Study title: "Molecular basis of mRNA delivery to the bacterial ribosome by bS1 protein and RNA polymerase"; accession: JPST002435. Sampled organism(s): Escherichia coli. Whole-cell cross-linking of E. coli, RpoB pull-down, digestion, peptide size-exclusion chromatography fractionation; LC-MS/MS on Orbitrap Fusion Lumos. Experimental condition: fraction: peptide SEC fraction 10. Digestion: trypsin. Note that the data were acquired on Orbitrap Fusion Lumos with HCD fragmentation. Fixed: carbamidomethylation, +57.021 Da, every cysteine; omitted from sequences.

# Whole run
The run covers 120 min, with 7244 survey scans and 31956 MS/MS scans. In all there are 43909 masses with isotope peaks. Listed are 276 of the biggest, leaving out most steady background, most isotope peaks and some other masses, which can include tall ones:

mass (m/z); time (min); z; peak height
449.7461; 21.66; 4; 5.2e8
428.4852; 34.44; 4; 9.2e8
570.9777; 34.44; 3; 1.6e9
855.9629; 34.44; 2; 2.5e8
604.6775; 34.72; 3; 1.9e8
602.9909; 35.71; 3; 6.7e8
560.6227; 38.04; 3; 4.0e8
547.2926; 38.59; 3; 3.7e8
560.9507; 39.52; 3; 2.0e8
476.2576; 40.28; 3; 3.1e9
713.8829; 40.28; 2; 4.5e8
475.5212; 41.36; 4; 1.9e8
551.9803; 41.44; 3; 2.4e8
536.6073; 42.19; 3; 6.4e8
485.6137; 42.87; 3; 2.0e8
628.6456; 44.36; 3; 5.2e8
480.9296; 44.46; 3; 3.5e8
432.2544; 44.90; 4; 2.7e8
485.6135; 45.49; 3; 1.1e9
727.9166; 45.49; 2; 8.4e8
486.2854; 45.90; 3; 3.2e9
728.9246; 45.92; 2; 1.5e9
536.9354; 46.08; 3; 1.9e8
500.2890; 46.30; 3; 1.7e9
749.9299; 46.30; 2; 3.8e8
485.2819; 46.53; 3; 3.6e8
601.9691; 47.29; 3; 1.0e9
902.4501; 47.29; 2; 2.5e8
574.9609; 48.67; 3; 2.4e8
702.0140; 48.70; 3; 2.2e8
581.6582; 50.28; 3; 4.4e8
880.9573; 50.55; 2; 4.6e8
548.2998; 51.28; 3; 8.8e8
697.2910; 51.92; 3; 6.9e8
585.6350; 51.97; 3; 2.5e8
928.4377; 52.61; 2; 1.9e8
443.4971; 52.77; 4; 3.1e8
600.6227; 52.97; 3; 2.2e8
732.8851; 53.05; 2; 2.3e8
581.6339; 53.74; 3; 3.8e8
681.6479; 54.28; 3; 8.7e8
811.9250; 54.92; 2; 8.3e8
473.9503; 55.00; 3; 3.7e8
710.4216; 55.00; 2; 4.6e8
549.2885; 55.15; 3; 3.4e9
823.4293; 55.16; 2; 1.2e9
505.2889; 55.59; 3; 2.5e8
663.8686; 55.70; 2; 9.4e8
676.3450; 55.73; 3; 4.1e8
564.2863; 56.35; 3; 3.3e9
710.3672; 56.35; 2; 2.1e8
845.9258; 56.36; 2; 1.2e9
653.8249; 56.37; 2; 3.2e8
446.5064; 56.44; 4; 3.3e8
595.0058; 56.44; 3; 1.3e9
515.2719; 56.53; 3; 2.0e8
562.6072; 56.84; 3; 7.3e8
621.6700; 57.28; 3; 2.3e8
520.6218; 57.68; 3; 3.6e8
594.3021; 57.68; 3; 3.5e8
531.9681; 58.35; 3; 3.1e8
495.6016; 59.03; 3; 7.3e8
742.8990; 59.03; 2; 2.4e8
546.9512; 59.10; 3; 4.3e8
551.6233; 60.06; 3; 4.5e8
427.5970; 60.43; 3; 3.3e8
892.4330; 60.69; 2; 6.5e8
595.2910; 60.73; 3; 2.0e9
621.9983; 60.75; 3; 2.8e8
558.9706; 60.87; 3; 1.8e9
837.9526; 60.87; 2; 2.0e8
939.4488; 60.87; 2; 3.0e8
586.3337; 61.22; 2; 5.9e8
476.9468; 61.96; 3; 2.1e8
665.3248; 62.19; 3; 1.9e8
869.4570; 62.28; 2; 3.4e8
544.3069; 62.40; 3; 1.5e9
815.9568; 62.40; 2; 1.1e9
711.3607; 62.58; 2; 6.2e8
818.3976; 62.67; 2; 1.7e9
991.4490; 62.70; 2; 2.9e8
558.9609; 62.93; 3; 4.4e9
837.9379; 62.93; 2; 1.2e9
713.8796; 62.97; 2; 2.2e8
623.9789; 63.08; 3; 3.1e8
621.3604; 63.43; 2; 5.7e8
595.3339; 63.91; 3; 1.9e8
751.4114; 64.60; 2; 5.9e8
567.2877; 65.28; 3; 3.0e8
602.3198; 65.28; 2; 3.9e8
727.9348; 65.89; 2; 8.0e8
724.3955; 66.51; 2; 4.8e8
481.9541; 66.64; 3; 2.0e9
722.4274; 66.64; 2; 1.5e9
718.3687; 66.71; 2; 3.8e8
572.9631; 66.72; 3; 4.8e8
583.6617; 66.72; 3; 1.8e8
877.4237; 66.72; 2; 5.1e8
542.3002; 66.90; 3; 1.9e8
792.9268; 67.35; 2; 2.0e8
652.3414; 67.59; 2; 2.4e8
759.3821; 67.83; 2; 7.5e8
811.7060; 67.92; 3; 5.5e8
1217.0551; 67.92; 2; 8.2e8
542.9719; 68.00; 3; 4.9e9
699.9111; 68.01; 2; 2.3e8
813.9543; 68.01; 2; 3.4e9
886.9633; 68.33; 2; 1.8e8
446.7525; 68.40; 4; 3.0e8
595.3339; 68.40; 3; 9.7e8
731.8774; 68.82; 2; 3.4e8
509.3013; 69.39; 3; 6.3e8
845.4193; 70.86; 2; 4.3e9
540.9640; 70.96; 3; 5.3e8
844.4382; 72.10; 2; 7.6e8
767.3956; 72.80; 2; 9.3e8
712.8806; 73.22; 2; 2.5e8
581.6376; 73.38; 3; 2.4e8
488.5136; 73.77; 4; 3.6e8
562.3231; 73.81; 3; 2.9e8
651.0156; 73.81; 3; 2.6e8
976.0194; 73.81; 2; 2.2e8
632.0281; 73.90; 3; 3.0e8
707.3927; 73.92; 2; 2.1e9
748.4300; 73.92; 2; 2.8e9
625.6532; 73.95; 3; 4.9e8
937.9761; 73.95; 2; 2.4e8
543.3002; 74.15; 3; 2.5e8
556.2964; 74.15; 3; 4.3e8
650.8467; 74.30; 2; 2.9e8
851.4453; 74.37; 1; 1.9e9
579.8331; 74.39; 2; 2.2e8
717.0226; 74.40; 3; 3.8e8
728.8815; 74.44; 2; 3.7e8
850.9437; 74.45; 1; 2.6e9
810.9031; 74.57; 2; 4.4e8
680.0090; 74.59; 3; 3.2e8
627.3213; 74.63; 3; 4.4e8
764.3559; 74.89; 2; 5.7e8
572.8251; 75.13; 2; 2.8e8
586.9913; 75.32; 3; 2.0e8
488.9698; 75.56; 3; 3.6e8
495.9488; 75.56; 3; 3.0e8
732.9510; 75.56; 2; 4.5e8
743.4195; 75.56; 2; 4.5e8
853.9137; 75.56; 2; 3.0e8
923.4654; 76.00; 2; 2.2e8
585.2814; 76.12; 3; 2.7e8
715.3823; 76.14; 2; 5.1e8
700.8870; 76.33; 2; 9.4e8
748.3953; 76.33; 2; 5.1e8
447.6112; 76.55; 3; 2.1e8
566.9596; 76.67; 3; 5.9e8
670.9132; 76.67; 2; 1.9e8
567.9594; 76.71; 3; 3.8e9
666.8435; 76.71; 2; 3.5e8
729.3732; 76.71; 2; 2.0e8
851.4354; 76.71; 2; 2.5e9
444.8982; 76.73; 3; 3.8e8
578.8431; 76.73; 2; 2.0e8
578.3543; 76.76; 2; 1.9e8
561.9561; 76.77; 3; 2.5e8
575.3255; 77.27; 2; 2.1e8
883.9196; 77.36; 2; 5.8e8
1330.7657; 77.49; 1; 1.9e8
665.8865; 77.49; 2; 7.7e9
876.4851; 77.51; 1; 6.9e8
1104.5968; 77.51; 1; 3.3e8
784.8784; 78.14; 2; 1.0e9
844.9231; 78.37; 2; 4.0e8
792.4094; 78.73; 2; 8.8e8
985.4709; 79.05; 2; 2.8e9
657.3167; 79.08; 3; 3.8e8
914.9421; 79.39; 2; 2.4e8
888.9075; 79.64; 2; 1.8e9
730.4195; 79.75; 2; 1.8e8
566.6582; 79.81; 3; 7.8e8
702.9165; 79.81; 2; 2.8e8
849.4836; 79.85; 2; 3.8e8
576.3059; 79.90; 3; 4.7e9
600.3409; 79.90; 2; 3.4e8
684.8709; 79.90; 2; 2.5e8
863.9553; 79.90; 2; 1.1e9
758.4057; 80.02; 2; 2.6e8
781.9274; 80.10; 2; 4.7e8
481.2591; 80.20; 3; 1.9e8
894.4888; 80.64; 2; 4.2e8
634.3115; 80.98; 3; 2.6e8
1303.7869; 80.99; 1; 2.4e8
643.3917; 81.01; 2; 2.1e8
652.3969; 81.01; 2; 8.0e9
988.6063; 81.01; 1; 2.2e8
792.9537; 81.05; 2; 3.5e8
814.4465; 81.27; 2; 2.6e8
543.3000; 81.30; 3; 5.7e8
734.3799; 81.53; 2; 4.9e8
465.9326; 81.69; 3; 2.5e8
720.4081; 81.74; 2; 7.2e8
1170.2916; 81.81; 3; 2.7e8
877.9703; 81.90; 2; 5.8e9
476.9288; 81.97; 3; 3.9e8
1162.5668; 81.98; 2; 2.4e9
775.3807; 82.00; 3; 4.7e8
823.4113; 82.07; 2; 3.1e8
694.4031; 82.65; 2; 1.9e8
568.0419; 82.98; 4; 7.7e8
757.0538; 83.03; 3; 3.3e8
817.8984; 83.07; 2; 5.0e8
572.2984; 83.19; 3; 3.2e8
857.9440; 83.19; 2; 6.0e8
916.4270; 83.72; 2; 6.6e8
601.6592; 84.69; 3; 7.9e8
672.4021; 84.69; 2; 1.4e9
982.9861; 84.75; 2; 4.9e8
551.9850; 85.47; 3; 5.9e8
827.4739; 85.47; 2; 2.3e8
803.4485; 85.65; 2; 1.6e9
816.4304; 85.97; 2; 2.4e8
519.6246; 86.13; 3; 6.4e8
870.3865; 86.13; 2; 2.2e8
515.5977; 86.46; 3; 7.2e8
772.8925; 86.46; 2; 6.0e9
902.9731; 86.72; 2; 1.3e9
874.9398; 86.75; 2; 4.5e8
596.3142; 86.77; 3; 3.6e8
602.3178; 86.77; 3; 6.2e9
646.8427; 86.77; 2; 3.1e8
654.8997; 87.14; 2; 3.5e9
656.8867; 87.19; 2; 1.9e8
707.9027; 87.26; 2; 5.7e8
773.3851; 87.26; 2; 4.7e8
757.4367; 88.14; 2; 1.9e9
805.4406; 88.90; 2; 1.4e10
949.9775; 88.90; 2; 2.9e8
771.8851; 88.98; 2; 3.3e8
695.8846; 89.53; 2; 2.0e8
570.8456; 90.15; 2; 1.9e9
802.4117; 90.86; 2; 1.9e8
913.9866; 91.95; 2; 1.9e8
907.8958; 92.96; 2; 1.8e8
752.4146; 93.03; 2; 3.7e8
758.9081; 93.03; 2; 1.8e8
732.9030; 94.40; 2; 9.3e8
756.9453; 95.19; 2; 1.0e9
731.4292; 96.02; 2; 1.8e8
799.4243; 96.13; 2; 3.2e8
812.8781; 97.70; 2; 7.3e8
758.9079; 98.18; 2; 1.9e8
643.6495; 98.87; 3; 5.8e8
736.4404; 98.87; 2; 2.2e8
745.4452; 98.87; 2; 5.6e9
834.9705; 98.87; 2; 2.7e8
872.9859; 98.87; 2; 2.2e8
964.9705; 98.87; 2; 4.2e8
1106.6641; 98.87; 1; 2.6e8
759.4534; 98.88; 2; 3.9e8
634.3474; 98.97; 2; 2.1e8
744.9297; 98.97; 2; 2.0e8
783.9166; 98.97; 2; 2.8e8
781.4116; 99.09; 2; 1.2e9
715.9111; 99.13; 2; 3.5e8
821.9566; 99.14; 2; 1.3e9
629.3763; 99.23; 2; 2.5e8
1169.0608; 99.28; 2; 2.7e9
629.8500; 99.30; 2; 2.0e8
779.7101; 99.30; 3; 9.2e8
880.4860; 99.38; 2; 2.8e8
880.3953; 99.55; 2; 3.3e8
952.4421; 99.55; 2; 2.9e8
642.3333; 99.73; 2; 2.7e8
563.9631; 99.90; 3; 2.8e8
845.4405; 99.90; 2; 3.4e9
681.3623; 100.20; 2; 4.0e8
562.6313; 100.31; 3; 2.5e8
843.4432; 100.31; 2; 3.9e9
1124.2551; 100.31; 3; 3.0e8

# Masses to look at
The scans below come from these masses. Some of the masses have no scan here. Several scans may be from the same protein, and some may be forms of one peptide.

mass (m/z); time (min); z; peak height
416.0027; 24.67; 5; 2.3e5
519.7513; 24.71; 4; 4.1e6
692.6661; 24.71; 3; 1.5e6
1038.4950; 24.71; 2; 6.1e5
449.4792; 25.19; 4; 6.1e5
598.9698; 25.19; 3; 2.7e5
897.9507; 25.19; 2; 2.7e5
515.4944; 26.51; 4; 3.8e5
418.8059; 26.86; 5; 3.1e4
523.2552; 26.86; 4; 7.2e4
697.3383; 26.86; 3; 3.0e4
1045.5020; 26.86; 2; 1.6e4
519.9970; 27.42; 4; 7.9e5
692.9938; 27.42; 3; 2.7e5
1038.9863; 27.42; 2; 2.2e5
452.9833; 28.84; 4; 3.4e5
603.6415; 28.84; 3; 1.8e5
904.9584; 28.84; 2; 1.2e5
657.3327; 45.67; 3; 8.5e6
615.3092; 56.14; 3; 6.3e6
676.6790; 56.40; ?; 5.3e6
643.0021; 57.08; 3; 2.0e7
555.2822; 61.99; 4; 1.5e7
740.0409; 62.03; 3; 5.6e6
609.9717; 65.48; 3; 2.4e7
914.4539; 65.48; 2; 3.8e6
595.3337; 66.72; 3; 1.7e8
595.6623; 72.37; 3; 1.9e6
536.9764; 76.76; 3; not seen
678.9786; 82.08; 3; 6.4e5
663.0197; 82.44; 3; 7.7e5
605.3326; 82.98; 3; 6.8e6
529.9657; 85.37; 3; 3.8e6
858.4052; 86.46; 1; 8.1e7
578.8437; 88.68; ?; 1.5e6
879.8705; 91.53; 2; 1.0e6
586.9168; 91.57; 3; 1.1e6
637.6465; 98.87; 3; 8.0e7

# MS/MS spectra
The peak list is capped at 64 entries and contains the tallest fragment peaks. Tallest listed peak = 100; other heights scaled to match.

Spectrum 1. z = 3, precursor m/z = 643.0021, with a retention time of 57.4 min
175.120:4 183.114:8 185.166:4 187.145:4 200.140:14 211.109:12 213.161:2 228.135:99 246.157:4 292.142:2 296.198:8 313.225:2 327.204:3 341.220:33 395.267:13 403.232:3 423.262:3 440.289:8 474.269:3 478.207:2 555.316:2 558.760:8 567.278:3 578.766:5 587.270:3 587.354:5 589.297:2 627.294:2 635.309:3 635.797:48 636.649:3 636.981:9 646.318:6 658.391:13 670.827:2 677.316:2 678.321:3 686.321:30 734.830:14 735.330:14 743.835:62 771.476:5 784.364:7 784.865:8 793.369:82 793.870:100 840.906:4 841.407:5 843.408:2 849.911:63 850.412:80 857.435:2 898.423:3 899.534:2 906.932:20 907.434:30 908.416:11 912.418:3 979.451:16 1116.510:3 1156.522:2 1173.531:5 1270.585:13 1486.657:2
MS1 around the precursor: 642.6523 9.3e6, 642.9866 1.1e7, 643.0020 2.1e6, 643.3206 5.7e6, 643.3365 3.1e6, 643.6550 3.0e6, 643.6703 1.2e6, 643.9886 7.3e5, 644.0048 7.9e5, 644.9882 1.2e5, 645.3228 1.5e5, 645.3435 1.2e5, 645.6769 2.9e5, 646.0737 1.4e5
Fragment annotation: 175.120 = y1 | 187.145 = a2 | 246.157 = y2 | 474.269 = y4 | 578.766 = b9^2 | 587.354 = y5 | 635.309 = b10^2 | 658.391 = y6 | 670.827 = b11^2 | 771.476 = y7 | 899.534 = y8 | 1156.522 = b9
Match: TLPHYCQQQIAIIDAR, 90%

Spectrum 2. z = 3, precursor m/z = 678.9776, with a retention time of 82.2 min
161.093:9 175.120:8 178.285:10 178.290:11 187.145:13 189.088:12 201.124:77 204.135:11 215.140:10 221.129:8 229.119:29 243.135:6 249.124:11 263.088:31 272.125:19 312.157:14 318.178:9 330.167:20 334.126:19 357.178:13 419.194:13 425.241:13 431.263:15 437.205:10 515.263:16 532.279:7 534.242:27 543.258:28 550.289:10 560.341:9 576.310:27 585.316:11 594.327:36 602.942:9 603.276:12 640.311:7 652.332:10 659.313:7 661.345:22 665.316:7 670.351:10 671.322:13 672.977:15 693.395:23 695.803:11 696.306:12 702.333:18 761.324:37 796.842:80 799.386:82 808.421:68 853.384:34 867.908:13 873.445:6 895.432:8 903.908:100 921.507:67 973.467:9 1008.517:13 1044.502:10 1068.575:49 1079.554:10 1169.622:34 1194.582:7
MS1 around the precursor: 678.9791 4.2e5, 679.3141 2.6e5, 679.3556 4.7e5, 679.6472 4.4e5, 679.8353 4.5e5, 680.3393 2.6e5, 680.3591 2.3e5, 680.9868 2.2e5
Fragment annotation: 201.124 = a2 | 204.135 = y2 | 229.119 = b2 | 312.157 = b3-H2O | 330.167 = b3 | 425.241 = b4-H2O | 602.942 = y16^3 | 603.276 = y16^3 M+1 | 672.977 = prec-H2O^3 | 695.803 = y12^2 | 696.306 = y12^2 M+1 | 761.324 = y13^2 | 796.842 = y14^2 | 853.384 = y15^2 | 903.908 = y16^2 | 973.467 = y8 | 1044.502 = y9
Match: DITLAMDCAASEFYKDGK, 90%

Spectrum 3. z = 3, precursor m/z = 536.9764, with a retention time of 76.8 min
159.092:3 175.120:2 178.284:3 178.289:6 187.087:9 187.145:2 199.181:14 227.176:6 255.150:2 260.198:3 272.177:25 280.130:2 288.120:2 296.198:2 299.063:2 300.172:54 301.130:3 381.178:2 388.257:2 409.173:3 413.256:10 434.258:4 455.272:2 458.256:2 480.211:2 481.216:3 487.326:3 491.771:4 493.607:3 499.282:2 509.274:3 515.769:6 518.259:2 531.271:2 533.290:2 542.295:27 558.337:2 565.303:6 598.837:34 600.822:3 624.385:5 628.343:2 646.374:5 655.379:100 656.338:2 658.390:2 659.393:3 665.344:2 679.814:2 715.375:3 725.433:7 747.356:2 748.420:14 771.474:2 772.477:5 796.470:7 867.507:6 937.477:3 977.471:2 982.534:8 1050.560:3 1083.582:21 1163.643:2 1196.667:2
Fragment annotation: 159.092 = immonium W | 199.181 = internal-LI-CO | 227.176 = internal-LI | 260.198 = y2 | 272.177 = a2 | 288.120 = internal-TDA | 300.172 = b2 | 388.257 = y3 | 413.256 = b3 | 434.258 = y8^2 | 487.326 = y4 | 491.771 = y9^2 | 499.282 = y13^3 | 533.290 = y10-H2O^2 | 542.295 = y10^2 | 598.837 = y11^2 | 624.385 = y5 | 646.374 = y12-H2O^2 | 655.379 = y12^2 | 725.433 = y6 | 748.420 = y13^2 | 796.470 = y7 | 867.507 = y8 | 982.534 = y9 | 1083.582 = y10 | 1196.667 = y11
Match: LWLITDAATHVQLK, 99%

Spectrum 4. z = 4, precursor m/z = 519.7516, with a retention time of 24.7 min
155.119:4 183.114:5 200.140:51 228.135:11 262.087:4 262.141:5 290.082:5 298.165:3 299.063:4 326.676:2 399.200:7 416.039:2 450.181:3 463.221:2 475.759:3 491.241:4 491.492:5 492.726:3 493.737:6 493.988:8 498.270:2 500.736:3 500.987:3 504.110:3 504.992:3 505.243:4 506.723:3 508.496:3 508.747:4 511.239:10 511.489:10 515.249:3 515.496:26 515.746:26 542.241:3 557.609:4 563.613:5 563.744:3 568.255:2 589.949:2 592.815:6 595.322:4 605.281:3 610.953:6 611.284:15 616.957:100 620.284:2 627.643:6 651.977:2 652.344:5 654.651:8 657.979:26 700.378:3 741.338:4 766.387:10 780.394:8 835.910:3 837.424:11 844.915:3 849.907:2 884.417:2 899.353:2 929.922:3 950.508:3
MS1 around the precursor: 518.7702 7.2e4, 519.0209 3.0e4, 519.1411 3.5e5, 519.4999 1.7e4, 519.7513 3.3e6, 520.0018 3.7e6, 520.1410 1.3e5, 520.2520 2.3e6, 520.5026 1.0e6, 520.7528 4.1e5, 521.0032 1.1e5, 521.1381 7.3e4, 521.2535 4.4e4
Fragment annotation: 200.140 = a2 | 228.135 = b2 | 262.087 = internal-CE-CO | 262.141 = y2 | 290.082 = internal-CE | 298.165 = y5^2 | 326.676 = y6^2 | 399.200 = y3 | 475.759 = y9^2 | 491.241 = y17^4 | 491.492 = y17^4 M+1 | 498.270 = y4 | 515.249 = prec-H2O^4 | 515.496 = prec-NH3^4 | 515.746 = prec-NH3^4 M+1 | 563.613 = y15^3 | 563.744 = b9^2 | 592.815 = y11^2 | 595.322 = y5 | 611.284 = b10-H2O^2 | 616.957 = y16^3 | 620.284 = b10^2 | 652.344 = y6 | 654.651 = y17^3 | 700.378 = y13^2 | 741.338 = b13^2 | 766.387 = y7 | 780.394 = y14^2 | 835.910 = y15-H2O^2 | 837.424 = y8 | 844.915 = y15^2 | 950.508 = y9
Match: NICECSKPHIANGPVHDK, 99%

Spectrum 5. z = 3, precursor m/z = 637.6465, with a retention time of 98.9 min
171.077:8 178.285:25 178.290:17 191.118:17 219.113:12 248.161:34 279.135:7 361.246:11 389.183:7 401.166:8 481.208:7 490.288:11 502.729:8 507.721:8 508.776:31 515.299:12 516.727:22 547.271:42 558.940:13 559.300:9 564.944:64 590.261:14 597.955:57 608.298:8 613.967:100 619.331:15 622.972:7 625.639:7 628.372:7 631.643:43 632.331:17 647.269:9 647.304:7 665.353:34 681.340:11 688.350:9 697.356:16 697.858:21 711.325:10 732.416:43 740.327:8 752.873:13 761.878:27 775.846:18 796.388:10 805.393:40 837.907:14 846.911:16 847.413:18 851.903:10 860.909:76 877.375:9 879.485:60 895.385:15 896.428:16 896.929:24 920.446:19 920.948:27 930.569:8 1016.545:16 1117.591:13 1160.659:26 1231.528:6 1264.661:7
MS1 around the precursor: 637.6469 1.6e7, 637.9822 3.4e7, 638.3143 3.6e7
Fragment annotation: 171.077 = internal-T[Dehydrated]S | 191.118 = a2 | 219.113 = b2 | 248.161 = y2 | 361.246 = y3 | 389.183 = b4 | 490.288 = y4 | 507.721 = b9-H2O^2 | 508.776 = y8^2 | 516.727 = b9^2 | 559.300 = y9^2 | 564.944 = y14^3 | 590.261 = b10^2 | 613.967 = y15^3 | 619.331 = y5 | 631.643 = prec-H2O^3 | 647.269 = b6 | 688.350 = y11-H2O^2 | 697.356 = y11^2 | 697.858 = y11^2 M+1 | 711.325 = b12^2 | 732.416 = y6 | 752.873 = y12-H2O^2 | 761.878 = y12^2 | 775.846 = b13^2 | 796.388 = y13-H2O^2 | 805.393 = y13^2 | 837.907 = y14-H2O^2 | 846.911 = y14^2 | 847.413 = y14^2 M+1 | 877.375 = b8-H2O | 879.485 = y7 | 895.385 = b8 | 920.446 = y15^2 | 920.948 = y15^2 M+1 | 1016.545 = y8 | 1117.591 = y9 | 1264.661 = y10
Match: AFT[Dehydrated]SEEFTHFLEELTK, 40%; alternatively AFTS[Dehydrated]EEFTHFLEELTK, 15%; alternatively AFTSE[Dehydrated]EFTHFLEELTK, 15%; alternatively AFTSEE[Dehydrated]FTHFLEELTK, 15%
These differ only in where the modification sits.

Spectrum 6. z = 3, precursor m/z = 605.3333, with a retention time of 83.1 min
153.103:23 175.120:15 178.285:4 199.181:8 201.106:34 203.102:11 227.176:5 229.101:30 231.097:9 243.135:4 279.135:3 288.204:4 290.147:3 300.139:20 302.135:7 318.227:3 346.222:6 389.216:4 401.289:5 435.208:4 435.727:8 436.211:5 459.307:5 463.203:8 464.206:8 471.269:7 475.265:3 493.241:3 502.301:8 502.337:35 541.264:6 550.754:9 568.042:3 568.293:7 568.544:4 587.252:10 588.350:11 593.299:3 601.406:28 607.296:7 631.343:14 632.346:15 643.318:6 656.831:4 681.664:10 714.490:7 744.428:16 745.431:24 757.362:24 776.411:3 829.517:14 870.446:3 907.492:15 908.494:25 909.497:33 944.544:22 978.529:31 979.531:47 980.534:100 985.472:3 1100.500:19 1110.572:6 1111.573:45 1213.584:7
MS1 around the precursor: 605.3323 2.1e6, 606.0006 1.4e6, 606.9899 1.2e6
Fragment annotation: 175.120 = y1 | 288.204 = y2 | 401.289 = y3 | 435.727 = b8^2 | 471.269 = b4 | 493.241 = b9^2 | 502.337 = y4 | 550.754 = b10^2 | 601.406 = y5 | 607.296 = b11^2 | 643.318 = b6 | 656.831 = b12^2 | 714.490 = y6 | 757.362 = b7 | 829.517 = y7 | 870.446 = b8 | 907.492 = prec^2 | 944.544 = y8 | 985.472 = b9 | 1100.500 = b10 | 1213.584 = b11
Match: RNTVGDNLDDLVTILR, 99%

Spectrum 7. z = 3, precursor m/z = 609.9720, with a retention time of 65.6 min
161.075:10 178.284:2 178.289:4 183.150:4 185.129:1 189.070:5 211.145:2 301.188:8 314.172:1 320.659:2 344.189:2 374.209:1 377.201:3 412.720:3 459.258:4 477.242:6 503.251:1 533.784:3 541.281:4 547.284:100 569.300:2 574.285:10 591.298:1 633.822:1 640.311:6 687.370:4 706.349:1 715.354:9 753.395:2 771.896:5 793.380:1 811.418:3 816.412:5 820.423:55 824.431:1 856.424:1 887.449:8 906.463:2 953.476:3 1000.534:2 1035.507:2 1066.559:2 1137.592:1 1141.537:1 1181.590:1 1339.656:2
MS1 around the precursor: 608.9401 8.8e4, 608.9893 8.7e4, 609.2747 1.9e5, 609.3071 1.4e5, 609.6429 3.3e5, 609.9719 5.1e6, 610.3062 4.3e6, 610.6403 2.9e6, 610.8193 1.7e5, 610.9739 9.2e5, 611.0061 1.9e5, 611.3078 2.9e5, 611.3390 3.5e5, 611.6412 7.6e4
Fragment annotation: 161.075 = a2 | 183.150 = internal-PL-CO | 185.129 = internal-IA | 189.070 = b2 | 211.145 = internal-PL | 301.188 = y3 | 314.172 = internal-IAE | 344.189 = y7^2 | 374.209 = internal-PLY | 459.258 = y5 | 503.251 = internal-PLYE | 547.284 = y15^3 | 569.300 = y11^2 | 574.285 = y6 | 633.822 = y12^2 | 640.311 = internal-PLYEH | 687.370 = y7 | 706.349 = y13-H2O^2 | 715.354 = y13^2 | 753.395 = internal-PLYEHI | 771.896 = y14^2 | 811.418 = y15-H2O^2 | 816.412 = y8 | 820.423 = y15^2 | 887.449 = y9 | 1000.534 = y10 | 1137.592 = y11 | 1141.537 = b10
Match: GMPLYEHIAELN[Deamidated]GTPGK, 99%

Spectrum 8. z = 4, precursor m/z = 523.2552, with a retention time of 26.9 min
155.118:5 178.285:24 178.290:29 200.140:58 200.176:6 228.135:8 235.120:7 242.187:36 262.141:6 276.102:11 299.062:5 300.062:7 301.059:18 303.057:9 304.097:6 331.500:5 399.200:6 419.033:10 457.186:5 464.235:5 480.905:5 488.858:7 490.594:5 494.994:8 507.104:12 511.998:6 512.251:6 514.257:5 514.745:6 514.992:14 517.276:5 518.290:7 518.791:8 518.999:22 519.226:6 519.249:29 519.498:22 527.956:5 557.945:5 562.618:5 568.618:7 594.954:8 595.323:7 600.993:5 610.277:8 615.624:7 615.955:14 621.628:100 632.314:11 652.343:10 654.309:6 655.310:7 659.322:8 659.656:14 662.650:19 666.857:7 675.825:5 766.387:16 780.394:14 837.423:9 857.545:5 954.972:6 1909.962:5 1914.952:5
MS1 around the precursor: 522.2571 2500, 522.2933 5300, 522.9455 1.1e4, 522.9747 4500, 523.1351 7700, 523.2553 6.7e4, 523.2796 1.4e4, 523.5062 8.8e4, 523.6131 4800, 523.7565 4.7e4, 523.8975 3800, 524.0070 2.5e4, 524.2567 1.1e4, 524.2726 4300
Against scan 4, this peptide measures about 14.01 Da heavier. Shared peaks include scan 4's b2, y2, y3, y5, y6, y7, y8 and y14^2. Shifted by that mass, divided by the ion's charge: that scan's y16^3 to 621.628, y17^3 to 659.322.
Fragment annotation: 200.140 = a2 | 228.135 = b2 | 262.141 = y2 | 399.200 = y3 | 518.999 = prec-NH3^4 | 519.226 = internal-E[Methyl]CSK | 519.249 = prec-NH3^4 M+1 | 519.498 = prec-NH3^4 M+2 | 595.323 = y5 | 621.628 = y16^3 | 652.343 = y6 | 659.322 = y17^3 | 659.656 = y17^3 M+1 | 766.387 = y7 | 780.394 = y14^2 | 837.423 = y8
Match: NICE[Methyl]CSKPHIANGPVHDK, 90%

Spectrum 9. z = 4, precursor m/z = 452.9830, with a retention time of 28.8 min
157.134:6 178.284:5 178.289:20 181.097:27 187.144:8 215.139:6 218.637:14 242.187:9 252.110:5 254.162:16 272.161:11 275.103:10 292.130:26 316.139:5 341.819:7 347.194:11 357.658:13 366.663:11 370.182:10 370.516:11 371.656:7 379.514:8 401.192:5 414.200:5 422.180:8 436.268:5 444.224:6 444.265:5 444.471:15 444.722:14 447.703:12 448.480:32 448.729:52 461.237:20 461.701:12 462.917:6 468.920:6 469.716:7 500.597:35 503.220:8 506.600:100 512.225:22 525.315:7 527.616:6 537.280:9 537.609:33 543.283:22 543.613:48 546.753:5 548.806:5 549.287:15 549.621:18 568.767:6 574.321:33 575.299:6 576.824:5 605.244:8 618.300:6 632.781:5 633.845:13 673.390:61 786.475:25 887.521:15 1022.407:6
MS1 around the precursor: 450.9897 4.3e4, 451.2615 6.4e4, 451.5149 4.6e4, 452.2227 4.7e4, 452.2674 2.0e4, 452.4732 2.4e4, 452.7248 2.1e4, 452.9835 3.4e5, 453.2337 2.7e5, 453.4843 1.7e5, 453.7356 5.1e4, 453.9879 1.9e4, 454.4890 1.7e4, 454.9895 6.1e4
Fragment annotation: 187.144 = internal-TL-CO | 215.139 = internal-TL | 252.110 = internal-HN | 272.161 = y2-H2O | 275.103 = b2-NH3 | 292.130 = b2 | 341.819 = b10^3 | 347.194 = y3 | 379.514 = b11^3 | 444.265 = y8^2 | 448.480 = prec-H2O^4 | 448.729 = prec-NH3^4 | 461.237 = y4 | 461.701 = b9^2 | 503.220 = b10-H2O^2 | 506.600 = y15^3 | 512.225 = b10^2 | 549.287 = y16^3 | 549.621 = y16^3 M+1 | 568.767 = b11^2 | 574.321 = y5 | 576.824 = y11^2 | 618.300 = b12^2 | 633.845 = y12^2 | 673.390 = y6 | 786.475 = y7 | 887.521 = y8
Match: YQGGHNAGHTLVINGE[Methyl]K, 85%

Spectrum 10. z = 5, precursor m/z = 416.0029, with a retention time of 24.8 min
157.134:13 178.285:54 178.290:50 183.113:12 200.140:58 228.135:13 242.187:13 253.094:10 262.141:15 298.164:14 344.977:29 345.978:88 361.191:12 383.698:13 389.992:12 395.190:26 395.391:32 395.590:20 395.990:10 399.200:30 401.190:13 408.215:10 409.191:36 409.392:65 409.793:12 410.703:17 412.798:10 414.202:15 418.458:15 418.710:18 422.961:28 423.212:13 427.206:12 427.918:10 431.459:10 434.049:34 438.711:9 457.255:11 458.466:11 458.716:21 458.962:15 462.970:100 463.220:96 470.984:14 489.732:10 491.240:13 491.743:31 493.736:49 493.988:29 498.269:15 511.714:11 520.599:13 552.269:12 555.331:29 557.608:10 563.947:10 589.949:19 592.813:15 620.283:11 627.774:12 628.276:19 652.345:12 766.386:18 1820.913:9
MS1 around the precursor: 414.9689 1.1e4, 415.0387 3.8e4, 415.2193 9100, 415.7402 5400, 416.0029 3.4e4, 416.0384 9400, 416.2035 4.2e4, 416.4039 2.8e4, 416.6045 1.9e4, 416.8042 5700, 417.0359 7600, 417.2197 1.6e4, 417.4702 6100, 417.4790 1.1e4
The same neutral mass as scan 4, at another charge and at about the same time. Shared peaks include that scan's b10^2, y2, y3, y4, y5^2, y6, y7 and y11^2.
Fragment annotation: 200.140 = a2 | 228.135 = b2 | 262.141 = y2 | 298.164 = y5^2 | 383.698 = y7^2 | 399.200 = y3 | 410.703 = y8-NH3^2 | 498.269 = y4 | 520.599 = y14^3 | 592.813 = y11^2 | 620.283 = b10^2 | 652.345 = y6 | 766.386 = y7
Match: NICECSKPHIANGPVHDK, 99%

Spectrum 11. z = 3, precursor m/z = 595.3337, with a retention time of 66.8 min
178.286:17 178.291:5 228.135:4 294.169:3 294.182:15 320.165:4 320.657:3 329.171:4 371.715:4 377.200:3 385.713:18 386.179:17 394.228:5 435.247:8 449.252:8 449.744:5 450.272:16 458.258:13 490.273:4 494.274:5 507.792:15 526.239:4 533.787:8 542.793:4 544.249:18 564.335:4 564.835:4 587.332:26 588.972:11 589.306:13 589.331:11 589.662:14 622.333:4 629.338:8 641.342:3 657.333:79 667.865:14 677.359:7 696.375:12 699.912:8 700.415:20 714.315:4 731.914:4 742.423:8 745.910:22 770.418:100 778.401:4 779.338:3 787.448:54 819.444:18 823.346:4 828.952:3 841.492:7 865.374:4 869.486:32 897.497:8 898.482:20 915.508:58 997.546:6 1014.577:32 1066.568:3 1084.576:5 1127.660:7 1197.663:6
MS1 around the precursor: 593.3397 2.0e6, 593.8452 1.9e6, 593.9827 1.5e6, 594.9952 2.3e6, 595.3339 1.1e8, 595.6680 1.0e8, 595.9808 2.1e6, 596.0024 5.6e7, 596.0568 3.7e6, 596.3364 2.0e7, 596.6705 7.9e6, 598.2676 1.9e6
Fragment annotation: -
Match: no reliable match

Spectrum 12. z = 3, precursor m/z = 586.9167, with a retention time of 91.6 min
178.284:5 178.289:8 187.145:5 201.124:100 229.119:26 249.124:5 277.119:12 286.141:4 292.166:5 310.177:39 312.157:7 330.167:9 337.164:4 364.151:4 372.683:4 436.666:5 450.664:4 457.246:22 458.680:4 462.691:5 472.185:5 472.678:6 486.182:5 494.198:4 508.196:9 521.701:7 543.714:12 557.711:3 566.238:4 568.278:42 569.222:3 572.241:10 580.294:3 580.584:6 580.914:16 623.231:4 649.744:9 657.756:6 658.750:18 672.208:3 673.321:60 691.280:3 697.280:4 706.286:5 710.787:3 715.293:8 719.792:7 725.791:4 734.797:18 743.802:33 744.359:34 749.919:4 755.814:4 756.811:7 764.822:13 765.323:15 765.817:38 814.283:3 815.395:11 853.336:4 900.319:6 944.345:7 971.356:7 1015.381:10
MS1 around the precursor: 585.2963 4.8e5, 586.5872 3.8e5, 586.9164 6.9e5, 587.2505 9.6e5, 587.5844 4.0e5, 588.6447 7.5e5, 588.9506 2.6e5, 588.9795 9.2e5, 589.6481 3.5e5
Compared with scan 2, this peptide measures about 276.18 Da lighter. Shared peaks include scan 2's b2 and b3. Moved by the same mass, divided by the ion's charge: that scan's y12^2 to 557.711 (y9^2 here), y13^2 to 623.231 (y10^2 here), y14^2 to 658.750 (y11^2 here), y15^2 to 715.293 (y12^2 here), y16^2 to 765.817 (y13^2 here).
Fragment annotation: 201.124 = a2 | 229.119 = b2 | 249.124 = internal-EF-CO | 277.119 = internal-EF | 292.166 = y2-H2O | 310.177 = y2 | 312.157 = b3-H2O | 330.167 = b3 | 337.164 = y5^2 | 364.151 = internal-SEF | 372.683 = y6^2 | 457.246 = y3 | 557.711 = y9^2 | 568.278 = y4-H2O | 580.914 = prec-H2O^3 | 623.231 = y10^2 | 649.744 = y11-H2O^2 | 658.750 = y11^2 | 673.321 = y5 | 706.286 = y12-H2O^2 | 715.293 = y12^2 | 744.359 = y6 | 756.811 = y13-H2O^2 | 765.817 = y13^2 | 815.395 = y7 | 944.345 = b8 | 1015.381 = b9
Match: DITLAMDCAASEFYK + an aluminium ion in place of three protons (+23.958 Da) (site open), 90%

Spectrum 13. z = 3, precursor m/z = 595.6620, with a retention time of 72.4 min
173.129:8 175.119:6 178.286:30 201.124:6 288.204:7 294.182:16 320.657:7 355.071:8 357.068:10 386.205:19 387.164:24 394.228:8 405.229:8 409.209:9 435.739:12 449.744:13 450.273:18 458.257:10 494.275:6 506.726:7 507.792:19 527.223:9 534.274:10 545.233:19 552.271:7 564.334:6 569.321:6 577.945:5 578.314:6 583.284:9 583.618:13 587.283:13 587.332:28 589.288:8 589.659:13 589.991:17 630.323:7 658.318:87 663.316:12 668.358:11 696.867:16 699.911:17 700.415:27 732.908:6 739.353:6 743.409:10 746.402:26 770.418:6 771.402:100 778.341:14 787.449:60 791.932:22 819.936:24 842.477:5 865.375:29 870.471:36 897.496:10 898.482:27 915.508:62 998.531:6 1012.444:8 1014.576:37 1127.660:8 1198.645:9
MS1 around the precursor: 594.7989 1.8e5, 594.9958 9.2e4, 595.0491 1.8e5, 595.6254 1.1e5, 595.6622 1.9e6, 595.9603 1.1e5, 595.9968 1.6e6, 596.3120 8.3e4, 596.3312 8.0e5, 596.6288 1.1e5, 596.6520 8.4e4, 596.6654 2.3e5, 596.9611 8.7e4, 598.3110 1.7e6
Fragment annotation: 175.119 = y1 | 288.204 = y2 | 534.274 = b9-H2O^2 | 569.321 = y10-H2O^2 | 587.332 = y5 | 589.659 = prec-H2O^3 | 589.991 = prec-NH3^3 | 630.323 = b5 | 700.415 = y6 | 743.409 = b6 | 1198.645 = b10
Match: LMER[Deamidated]VLDNLLNNALR, 30%; alternatively LMERVLDN[Deamidated]LLNNALR, 5%
These differ only in where the modification sits.

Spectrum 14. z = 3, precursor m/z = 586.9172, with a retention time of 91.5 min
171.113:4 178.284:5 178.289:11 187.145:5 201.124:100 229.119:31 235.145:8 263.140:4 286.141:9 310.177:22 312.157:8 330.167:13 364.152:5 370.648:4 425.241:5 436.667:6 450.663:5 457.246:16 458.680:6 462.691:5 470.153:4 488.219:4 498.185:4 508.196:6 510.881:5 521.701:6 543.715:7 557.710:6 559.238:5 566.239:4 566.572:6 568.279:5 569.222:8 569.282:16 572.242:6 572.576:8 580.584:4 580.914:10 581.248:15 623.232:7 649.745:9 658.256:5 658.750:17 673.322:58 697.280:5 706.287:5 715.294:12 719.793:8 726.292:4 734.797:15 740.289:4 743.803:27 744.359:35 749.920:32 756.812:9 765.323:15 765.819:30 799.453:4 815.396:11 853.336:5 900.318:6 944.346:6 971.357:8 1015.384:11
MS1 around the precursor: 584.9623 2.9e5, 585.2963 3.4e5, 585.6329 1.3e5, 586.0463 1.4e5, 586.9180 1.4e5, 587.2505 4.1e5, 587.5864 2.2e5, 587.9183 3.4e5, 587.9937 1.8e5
Same precursor as scan 12 and at about the same time. The peaks in common include scan 12's y5, y6, y7, y9^2, y10^2, y11^2, y12^2 and y13^2.
Fragment annotation: 201.124 = a2 | 229.119 = b2 | 310.177 = y2 | 312.157 = b3-H2O | 330.167 = b3 | 364.152 = internal-SEF | 425.241 = b4-H2O | 457.246 = y3 | 488.219 = y8^2 | 510.881 = y13^3 | 557.710 = y9^2 | 568.279 = y4-H2O | 580.914 = prec-H2O^3 | 581.248 = prec-H2O^3 M+1 | 623.232 = y10^2 | 649.745 = y11-H2O^2 | 658.750 = y11^2 | 673.322 = y5 | 706.287 = y12-H2O^2 | 715.294 = y12^2 | 744.359 = y6 | 756.812 = y13-H2O^2 | 765.819 = y13^2 | 815.396 = y7 | 944.346 = b8 | 1015.384 = b9
Match: DITLAMDCAASEFYK with an aluminium ion in place of three protons (+23.958 Da); the site is not settled, 90%

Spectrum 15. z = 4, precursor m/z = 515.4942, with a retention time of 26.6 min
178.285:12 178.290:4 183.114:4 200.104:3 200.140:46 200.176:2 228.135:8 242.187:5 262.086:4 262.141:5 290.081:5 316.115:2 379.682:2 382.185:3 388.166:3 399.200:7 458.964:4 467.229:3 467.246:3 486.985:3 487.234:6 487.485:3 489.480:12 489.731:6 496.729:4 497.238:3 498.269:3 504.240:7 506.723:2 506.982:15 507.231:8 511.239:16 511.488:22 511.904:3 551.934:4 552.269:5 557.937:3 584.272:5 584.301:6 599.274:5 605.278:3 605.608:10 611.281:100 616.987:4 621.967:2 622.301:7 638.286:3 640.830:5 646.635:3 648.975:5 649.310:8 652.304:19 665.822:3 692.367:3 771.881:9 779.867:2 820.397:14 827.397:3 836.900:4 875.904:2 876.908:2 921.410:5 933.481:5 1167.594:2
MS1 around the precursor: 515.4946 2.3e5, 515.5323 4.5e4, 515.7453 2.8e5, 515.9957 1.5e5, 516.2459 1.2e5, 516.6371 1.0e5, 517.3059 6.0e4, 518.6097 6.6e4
Compared with scan 4, the neutral mass is about 17.03 Da lighter. Recurring here: scan 4's b2, y2, y3 and y4. Shifted by that mass, divided by the ion's charge: scan 4's y8 to 820.397, y9 to 933.481, y9^2 to 467.246, y11^2 to 584.301, y14^2 to 771.881.
Fragment annotation: 200.104 = y3^2 | 200.140 = a2 | 228.135 = b2 | 262.086 = internal-CE-CO | 262.141 = y2 | 290.081 = internal-CE | 388.166 = b3 | 399.200 = y3 | 467.246 = y9^2 | 486.985 = y17^4 | 487.234 = y17^4 M+1 | 487.485 = y17^4 M+2 | 498.269 = y4 | 511.239 = prec-NH3^4 | 511.488 = prec-NH3^4 M+1 | 557.937 = y15^3 | 584.301 = y11^2 | 611.281 = y16^3 | 638.286 = b17^3 | 648.975 = y17^3 | 649.310 = y17^3 M+1 | 771.881 = y14^2 | 820.397 = y8 | 827.397 = y15-H2O^2 | 933.481 = y9 | 1167.594 = y11
Match: NICECSKPHIAN[Ammonia-loss]GPVHDK, 70%

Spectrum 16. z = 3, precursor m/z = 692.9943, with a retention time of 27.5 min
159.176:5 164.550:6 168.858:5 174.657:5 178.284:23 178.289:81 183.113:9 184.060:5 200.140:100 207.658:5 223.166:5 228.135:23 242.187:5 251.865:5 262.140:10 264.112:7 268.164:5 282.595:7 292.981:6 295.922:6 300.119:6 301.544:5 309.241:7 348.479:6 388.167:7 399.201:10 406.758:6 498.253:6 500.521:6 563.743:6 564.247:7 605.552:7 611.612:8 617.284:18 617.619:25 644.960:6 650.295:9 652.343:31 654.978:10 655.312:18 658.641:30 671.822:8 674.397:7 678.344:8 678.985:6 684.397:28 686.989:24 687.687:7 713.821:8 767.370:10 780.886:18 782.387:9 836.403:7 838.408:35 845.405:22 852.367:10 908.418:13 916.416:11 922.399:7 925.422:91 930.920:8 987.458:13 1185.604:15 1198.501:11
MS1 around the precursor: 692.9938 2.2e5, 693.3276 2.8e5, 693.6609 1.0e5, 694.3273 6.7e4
Relative to scan 10, the neutral mass is about 0.98 Da heavier. The peaks in common include that scan's b2, y2, y3 and y6. Shifted by that mass: that scan's y7 to 767.370.
Fragment annotation: 200.140 = a2 | 228.135 = b2 | 262.140 = y2 | 388.167 = b3 | 399.201 = y3 | 563.743 = b9^2 | 564.247 = b9^2 M+1 | 617.284 = y16^3 | 617.619 = y16^3 M+1 | 652.343 = y6 | 654.978 = y17^3 | 655.312 = y17^3 M+1 | 686.989 = prec-H2O^3 | 767.370 = y7 | 780.886 = y14^2 | 836.403 = y15-H2O^2 | 838.408 = y8 | 845.405 = y15^2 | 908.418 = b16^2 | 916.416 = y16-H2O^2 | 925.422 = y16^2 | 1185.604 = y11
Match: NICECSKPHIAN[Deamidated]GPVHDK, 99%

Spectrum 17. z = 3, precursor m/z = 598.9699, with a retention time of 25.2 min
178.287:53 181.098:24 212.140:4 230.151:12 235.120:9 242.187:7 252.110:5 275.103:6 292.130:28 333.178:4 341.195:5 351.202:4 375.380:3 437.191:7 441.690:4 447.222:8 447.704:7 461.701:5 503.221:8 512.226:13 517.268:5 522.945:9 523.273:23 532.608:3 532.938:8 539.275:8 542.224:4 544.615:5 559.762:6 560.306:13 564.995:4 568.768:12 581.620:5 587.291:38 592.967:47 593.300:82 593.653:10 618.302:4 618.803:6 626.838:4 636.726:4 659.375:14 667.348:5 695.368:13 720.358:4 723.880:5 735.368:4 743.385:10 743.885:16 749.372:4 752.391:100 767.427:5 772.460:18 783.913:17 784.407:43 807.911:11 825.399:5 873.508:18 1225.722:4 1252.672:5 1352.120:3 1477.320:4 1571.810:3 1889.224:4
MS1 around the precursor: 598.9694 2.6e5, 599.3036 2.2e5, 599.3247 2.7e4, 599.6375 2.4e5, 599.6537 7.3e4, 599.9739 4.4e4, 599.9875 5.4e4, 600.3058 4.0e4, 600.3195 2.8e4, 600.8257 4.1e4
Compared with scan 9, the neutral mass is about 14.02 Da lighter. The peaks in common include scan 9's b2, b9^2, b10^2, b11^2 and b12^2. Moved by the same mass: scan 9's y3 to 333.178, y4 to 447.222, y5 to 560.306, y6 to 659.375, y7 to 772.460.
Fragment annotation: 252.110 = internal-HN | 275.103 = b2-NH3 | 292.130 = b2 | 333.178 = y3 | 447.222 = y4 | 461.701 = b9^2 | 503.221 = b10-H2O^2 | 512.226 = b10^2 | 544.615 = y16^3 | 559.762 = b11-H2O^2 | 560.306 = y5 | 568.768 = b11^2 | 592.967 = prec-H2O^3 | 593.300 = prec-NH3^3 | 618.302 = b12^2 | 626.838 = y12^2 | 659.375 = y6 | 695.368 = y13^2 | 723.880 = y14^2 | 743.385 = y15-H2O^2 | 743.885 = y15-H2O^2 M+1 | 752.391 = y15^2 | 772.460 = y7 | 807.911 = y16-NH3^2 | 873.508 = y8 | 1252.672 = y12
Match: YQGGHNAGHTLVINGEK, 99%

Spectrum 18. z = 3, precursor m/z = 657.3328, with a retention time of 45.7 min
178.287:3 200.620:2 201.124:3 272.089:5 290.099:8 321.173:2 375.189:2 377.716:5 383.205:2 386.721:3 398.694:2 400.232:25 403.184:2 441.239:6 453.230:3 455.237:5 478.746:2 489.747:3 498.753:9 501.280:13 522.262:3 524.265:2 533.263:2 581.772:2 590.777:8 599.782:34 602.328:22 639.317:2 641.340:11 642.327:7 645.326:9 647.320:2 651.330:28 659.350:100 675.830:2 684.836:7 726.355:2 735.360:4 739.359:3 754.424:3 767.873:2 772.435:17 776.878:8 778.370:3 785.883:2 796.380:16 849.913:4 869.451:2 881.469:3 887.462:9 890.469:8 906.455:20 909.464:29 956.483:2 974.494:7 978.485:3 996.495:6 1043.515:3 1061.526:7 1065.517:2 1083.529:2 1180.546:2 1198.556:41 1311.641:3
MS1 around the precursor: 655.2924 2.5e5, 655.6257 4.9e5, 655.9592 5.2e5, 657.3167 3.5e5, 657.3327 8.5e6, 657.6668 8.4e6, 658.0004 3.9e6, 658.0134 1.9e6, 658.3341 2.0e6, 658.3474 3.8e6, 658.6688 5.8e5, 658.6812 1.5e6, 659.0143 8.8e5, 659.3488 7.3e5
Fragment annotation: 200.620 = y4^2 | 201.124 = internal-IS | 272.089 = internal-SSD-H2O | 290.099 = internal-SSD | 321.173 = y7-H2O^2 | 377.716 = y8-H2O^2 | 383.205 = y4-NH3 | 386.721 = y8^2 | 398.694 = b8^2 | 400.232 = y4 | 403.184 = internal-ISSD | 453.230 = b4 | 455.237 = b9^2 | 478.746 = y10-H2O^2 | 489.747 = b10-H2O^2 | 498.753 = b10^2 | 501.280 = y5 | 522.262 = y11-H2O^2 | 524.265 = b5 | 533.263 = b11-H2O^2 | 590.777 = b12-H2O^2 | 599.782 = b12^2 | 602.328 = y6 | 641.340 = y7-H2O | 642.327 = y7-NH3 | 647.320 = b13-H2O^2 | 651.330 = prec-H2O^3 | 659.350 = y7 | 675.830 = b14-H2O^2 | 684.836 = b14^2 | 726.355 = b15-H2O^2 | 735.360 = b15^2 | 739.359 = b7 | 754.424 = y8-H2O | 772.435 = y8 | 776.878 = b16-H2O^2 | 778.370 = b8-H2O | 785.883 = b16^2 | 796.380 = b8 | 869.451 = y9-H2O | 881.469 = a9 | 887.462 = y9 | 909.464 = b9 | 956.483 = y10-H2O | 974.494 = y10 | 978.485 = b10-H2O | 996.495 = b10 | 1043.515 = y11-H2O | 1061.526 = y11 | 1065.517 = b11-H2O | 1083.529 = b11 | 1180.546 = b12-H2O | 1198.556 = b12 | 1311.641 = b13
Match: AMLHAQSGISSDIGTTPGAR, 99%

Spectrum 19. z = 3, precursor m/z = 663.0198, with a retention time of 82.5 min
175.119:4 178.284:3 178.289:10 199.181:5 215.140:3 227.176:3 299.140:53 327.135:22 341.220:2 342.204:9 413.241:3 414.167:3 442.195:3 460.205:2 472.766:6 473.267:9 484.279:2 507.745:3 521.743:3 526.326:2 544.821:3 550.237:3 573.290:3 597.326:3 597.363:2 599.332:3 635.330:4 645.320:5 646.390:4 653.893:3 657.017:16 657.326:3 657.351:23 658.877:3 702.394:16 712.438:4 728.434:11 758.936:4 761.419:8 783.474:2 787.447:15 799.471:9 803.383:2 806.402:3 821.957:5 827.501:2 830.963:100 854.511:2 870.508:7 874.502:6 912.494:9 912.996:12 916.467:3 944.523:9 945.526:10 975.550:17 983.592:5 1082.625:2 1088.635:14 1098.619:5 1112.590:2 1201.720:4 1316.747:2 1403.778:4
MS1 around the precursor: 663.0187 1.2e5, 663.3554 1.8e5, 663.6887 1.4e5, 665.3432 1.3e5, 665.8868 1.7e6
Fragment annotation: 175.119 = y1 | 199.181 = internal-IL-CO | 215.140 = internal-LT | 227.176 = internal-IL | 299.140 = a2 | 327.135 = b2 | 342.204 = internal-DIL | 414.167 = b3 | 544.821 = y9^2 | 646.390 = y5 | 657.017 = prec-H2O^3 | 657.351 = prec-NH3^3 | 658.877 = y11^2 | 702.394 = y12^2 | 758.936 = y13^2 | 761.419 = y6 | 787.447 = y14^2 | 821.957 = y15-H2O^2 | 830.963 = y15^2 | 874.502 = y7 | 912.494 = y16^2 | 912.996 = y16^2 M+1 | 975.550 = y8 | 1088.635 = y9 | 1201.720 = y10 | 1316.747 = y11 | 1403.778 = y12
Match: YYSGISDILTLDETIKR, 99%

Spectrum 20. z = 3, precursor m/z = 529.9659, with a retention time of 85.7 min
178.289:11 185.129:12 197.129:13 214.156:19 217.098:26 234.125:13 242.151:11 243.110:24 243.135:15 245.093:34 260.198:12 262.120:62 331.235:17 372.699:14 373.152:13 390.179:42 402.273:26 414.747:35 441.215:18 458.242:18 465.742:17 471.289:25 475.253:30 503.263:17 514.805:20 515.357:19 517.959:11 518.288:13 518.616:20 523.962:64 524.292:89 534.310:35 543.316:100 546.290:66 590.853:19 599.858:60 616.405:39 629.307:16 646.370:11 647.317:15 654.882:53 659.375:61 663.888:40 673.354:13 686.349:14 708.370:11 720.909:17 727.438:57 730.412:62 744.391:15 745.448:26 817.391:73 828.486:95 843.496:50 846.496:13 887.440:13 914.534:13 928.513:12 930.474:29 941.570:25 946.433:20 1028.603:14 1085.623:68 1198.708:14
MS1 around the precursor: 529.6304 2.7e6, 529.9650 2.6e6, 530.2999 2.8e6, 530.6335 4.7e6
Fragment annotation: -
Match: unidentified

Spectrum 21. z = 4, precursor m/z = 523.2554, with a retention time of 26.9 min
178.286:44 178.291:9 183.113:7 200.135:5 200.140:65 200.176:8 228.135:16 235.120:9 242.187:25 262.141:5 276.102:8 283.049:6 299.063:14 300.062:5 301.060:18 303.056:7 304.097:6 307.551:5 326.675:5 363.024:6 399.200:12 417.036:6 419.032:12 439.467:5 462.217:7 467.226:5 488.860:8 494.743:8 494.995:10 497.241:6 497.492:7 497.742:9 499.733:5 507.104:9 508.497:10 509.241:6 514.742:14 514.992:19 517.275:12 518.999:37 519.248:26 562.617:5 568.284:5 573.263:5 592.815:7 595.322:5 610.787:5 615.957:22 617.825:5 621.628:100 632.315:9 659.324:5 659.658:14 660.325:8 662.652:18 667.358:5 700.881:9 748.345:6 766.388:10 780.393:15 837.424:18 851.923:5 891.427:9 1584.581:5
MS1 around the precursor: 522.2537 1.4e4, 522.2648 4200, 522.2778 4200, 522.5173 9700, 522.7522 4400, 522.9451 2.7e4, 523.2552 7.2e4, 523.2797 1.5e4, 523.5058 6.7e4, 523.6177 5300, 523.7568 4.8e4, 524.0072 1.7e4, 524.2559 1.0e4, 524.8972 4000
The same precursor as scan 8 and at about the same time. Shared peaks include that scan's y2, y3, y5, y7, y8, y14^2, y16^3 and y17^3.
Fragment annotation: 200.140 = a2 | 228.135 = b2 | 262.141 = y2 | 326.675 = y6^2 | 399.200 = y3 | 494.743 = y17^4 | 494.995 = y17^4 M+1 | 518.999 = prec-NH3^4 | 519.248 = prec-NH3^4 M+1 | 568.284 = y15^3 | 592.815 = y11^2 | 595.322 = y5 | 621.628 = y16^3 | 659.324 = y17^3 | 748.345 = b13^2 | 766.388 = y7 | 780.393 = y14^2 | 837.424 = y8 | 851.923 = y15^2
Match: NICE[Methyl]CSKPHIANGPVHDK, 90%

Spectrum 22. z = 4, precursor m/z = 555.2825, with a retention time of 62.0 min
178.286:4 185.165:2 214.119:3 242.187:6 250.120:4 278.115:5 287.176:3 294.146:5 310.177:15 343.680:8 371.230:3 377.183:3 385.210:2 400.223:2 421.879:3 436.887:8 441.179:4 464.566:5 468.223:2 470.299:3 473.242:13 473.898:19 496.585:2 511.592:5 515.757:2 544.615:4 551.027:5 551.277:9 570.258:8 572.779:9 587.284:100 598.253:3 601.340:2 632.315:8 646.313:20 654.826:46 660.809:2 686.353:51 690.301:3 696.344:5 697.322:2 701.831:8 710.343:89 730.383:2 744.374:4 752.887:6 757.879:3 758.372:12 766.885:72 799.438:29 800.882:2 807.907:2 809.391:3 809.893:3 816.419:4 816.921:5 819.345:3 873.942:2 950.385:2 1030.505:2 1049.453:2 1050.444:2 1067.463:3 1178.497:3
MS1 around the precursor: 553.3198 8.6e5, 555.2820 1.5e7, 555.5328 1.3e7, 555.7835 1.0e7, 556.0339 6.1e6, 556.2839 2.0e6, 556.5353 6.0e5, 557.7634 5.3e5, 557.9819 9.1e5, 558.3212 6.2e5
Fragment annotation: 214.119 = internal-VN | 242.187 = b2 | 250.120 = internal-NY-CO | 278.115 = internal-NY | 294.146 = y4^2 | 310.177 = y2 | 343.680 = y5^2 | 371.230 = b3 | 377.183 = internal-VNY | 400.223 = y6^2 | 441.179 = internal-NYY | 470.299 = b4 | 473.242 = y3 | 473.898 = b11^3 | 511.592 = b12^3 | 515.757 = b8^2 | 544.615 = b13^3 | 551.027 = prec-NH3^4 | 551.277 = prec-NH3^4 M+1 | 570.258 = y4-NH3 | 572.779 = b9^2 | 587.284 = y4 | 601.340 = b5 | 646.313 = b10^2 | 654.826 = y10-NH3^2 | 686.353 = y5 | 701.831 = b11-NH3^2 | 710.343 = b11^2 | 730.383 = b6 | 757.879 = b12-H2O^2 | 758.372 = b12-NH3^2 | 766.885 = b12^2 | 799.438 = y6 | 800.882 = y12-NH3^2 | 807.907 = b13-NH3^2 | 809.391 = y12^2 | 809.893 = y12^2 M+1 | 816.419 = b13^2 | 816.921 = b13^2 M+1 | 1030.505 = b8
Match: LKEVMEYHNFQLVNYYK, 99%

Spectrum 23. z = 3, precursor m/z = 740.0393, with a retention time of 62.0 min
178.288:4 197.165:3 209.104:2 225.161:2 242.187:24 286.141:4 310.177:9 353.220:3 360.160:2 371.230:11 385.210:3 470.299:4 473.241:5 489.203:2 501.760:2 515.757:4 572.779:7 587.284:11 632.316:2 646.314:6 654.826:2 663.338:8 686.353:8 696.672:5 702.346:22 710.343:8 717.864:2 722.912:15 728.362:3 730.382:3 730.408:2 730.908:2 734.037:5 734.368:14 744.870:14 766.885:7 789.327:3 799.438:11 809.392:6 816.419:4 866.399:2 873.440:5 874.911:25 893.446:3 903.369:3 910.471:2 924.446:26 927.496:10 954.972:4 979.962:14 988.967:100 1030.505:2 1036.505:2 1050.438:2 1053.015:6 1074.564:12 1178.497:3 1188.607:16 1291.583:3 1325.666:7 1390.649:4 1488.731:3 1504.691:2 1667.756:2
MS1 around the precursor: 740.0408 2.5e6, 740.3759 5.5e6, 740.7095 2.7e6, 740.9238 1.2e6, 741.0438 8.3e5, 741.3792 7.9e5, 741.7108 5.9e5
Same neutral mass as scan 22, at another charge and at about the same time. Recurring here: that scan's b12^2, b13^2, y2, y3, y4, y5, y6 and y12^2.
Fragment annotation: 225.161 = b2-NH3 | 242.187 = b2 | 310.177 = y2 | 353.220 = b3-H2O | 360.160 = internal-EVM | 371.230 = b3 | 470.299 = b4 | 473.241 = y3 | 489.203 = internal-EVME | 515.757 = b8^2 | 572.779 = b9^2 | 587.284 = y4 | 646.314 = b10^2 | 654.826 = y10-NH3^2 | 663.338 = y10^2 | 686.353 = y5 | 702.346 = y16^3 | 710.343 = b11^2 | 730.382 = b6 | 734.037 = prec-H2O^3 | 734.368 = prec-NH3^3 | 744.870 = y11^2 | 766.885 = b12^2 | 799.438 = y6 | 809.392 = y12^2 | 816.419 = b13^2 | 866.399 = y13-NH3^2 | 873.440 = b14^2 | 874.911 = y13^2 | 893.446 = b7 | 910.471 = y7-NH3 | 924.446 = y14^2 | 927.496 = y7 | 954.972 = b15^2 | 979.962 = y15-H2O^2 | 988.967 = y15^2 | 1030.505 = b8 | 1036.505 = b16^2 | 1053.015 = y16^2 | 1074.564 = y8 | 1188.607 = y9 | 1325.666 = y10 | 1488.731 = y11
Match: LKEVMEYHNFQLVNYYK, 99%

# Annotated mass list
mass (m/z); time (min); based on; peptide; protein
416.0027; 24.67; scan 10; NICECSKPHIANGPVHDK; yjjI
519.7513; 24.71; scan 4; NICECSKPHIANGPVHDK; yjjI
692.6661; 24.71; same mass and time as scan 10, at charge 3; NICECSKPHIANGPVHDK; yjjI
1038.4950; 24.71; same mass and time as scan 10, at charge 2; NICECSKPHIANGPVHDK; yjjI
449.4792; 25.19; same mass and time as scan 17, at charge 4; YQGGHNAGHTLVINGEK; purA
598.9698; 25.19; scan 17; YQGGHNAGHTLVINGEK; purA
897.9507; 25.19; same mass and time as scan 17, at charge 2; YQGGHNAGHTLVINGEK; purA
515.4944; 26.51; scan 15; NICECSKPHIAN[Ammonia-loss]GPVHDK (uncertain); yjjI, if the peptide is right
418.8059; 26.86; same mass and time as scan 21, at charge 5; NICE[Methyl]CSKPHIANGPVHDK; yjjI
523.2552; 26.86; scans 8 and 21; NICE[Methyl]CSKPHIANGPVHDK; yjjI
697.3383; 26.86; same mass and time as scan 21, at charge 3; NICE[Methyl]CSKPHIANGPVHDK; yjjI
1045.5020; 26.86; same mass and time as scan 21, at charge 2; NICE[Methyl]CSKPHIANGPVHDK; yjjI
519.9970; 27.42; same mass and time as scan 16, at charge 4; NICECSKPHIAN[Deamidated]GPVHDK; yjjI
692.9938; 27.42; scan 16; NICECSKPHIAN[Deamidated]GPVHDK; yjjI
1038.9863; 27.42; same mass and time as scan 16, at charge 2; NICECSKPHIAN[Deamidated]GPVHDK; yjjI
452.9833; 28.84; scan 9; YQGGHNAGHTLVINGE[Methyl]K; purA
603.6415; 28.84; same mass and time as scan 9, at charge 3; YQGGHNAGHTLVINGE[Methyl]K; purA
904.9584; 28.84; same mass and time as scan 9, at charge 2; YQGGHNAGHTLVINGE[Methyl]K; purA
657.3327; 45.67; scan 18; AMLHAQSGISSDIGTTPGAR; yjjI
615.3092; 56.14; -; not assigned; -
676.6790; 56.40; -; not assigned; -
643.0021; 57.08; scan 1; TLPHYCQQQIAIIDAR; yjjI
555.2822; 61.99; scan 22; LKEVMEYHNFQLVNYYK; purA
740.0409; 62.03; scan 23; LKEVMEYHNFQLVNYYK; purA
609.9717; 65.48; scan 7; GMPLYEHIAELN[Deamidated]GTPGK; eno
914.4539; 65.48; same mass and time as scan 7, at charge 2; GMPLYEHIAELN[Deamidated]GTPGK; eno
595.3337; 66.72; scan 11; not assigned; -
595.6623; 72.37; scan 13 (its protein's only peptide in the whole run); LMER[Deamidated]VLDNLLNNALR (only a guess); rstB, if the peptide is right (rests on one peptide)
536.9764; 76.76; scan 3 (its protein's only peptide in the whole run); LWLITDAATHVQLK; ydhQ (rests on one peptide)
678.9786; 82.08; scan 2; DITLAMDCAASEFYKDGK; eno
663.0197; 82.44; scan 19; YYSGISDILTLDETIKR; yjjI
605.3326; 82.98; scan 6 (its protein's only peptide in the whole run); RNTVGDNLDDLVTILR; yfaY (rests on one peptide)
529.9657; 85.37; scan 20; not assigned; -
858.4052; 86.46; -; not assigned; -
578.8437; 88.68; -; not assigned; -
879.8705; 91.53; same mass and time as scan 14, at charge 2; DITLAMDCAASEFYK + an aluminium ion in place of three protons (+23.958 Da) (site open); eno
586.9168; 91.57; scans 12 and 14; DITLAMDCAASEFYK plus an aluminium ion in place of three protons (+23.958 Da), site not determined; eno
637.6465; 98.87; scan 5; AFT[Dehydrated]SEEFTHFLEELTK (site uncertain); eno

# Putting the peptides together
- Scans 1, 4, 8, 10, 16, 18, 19 and 21: 4 peptides of Uncharacterized protein YjjI (yjjI, P37342). These scans cover residues 207-224, 271-286, 373-392 and 415-431 of its 516 residues. Scan 15 may belong here too.
- Scans 2, 5, 7, 12 and 14: 4 peptides of Enolase (eno, P0A6Q1). These scans cover residues 127-143, 240-257 and 267-282 of its 432 residues.
- Scans 9, 17, 22 and 23: 2 peptides of Adenylosuccinate synthetase (purA, P0A7D6). These scans cover residues 34-50 and 162-178 of its 432 residues.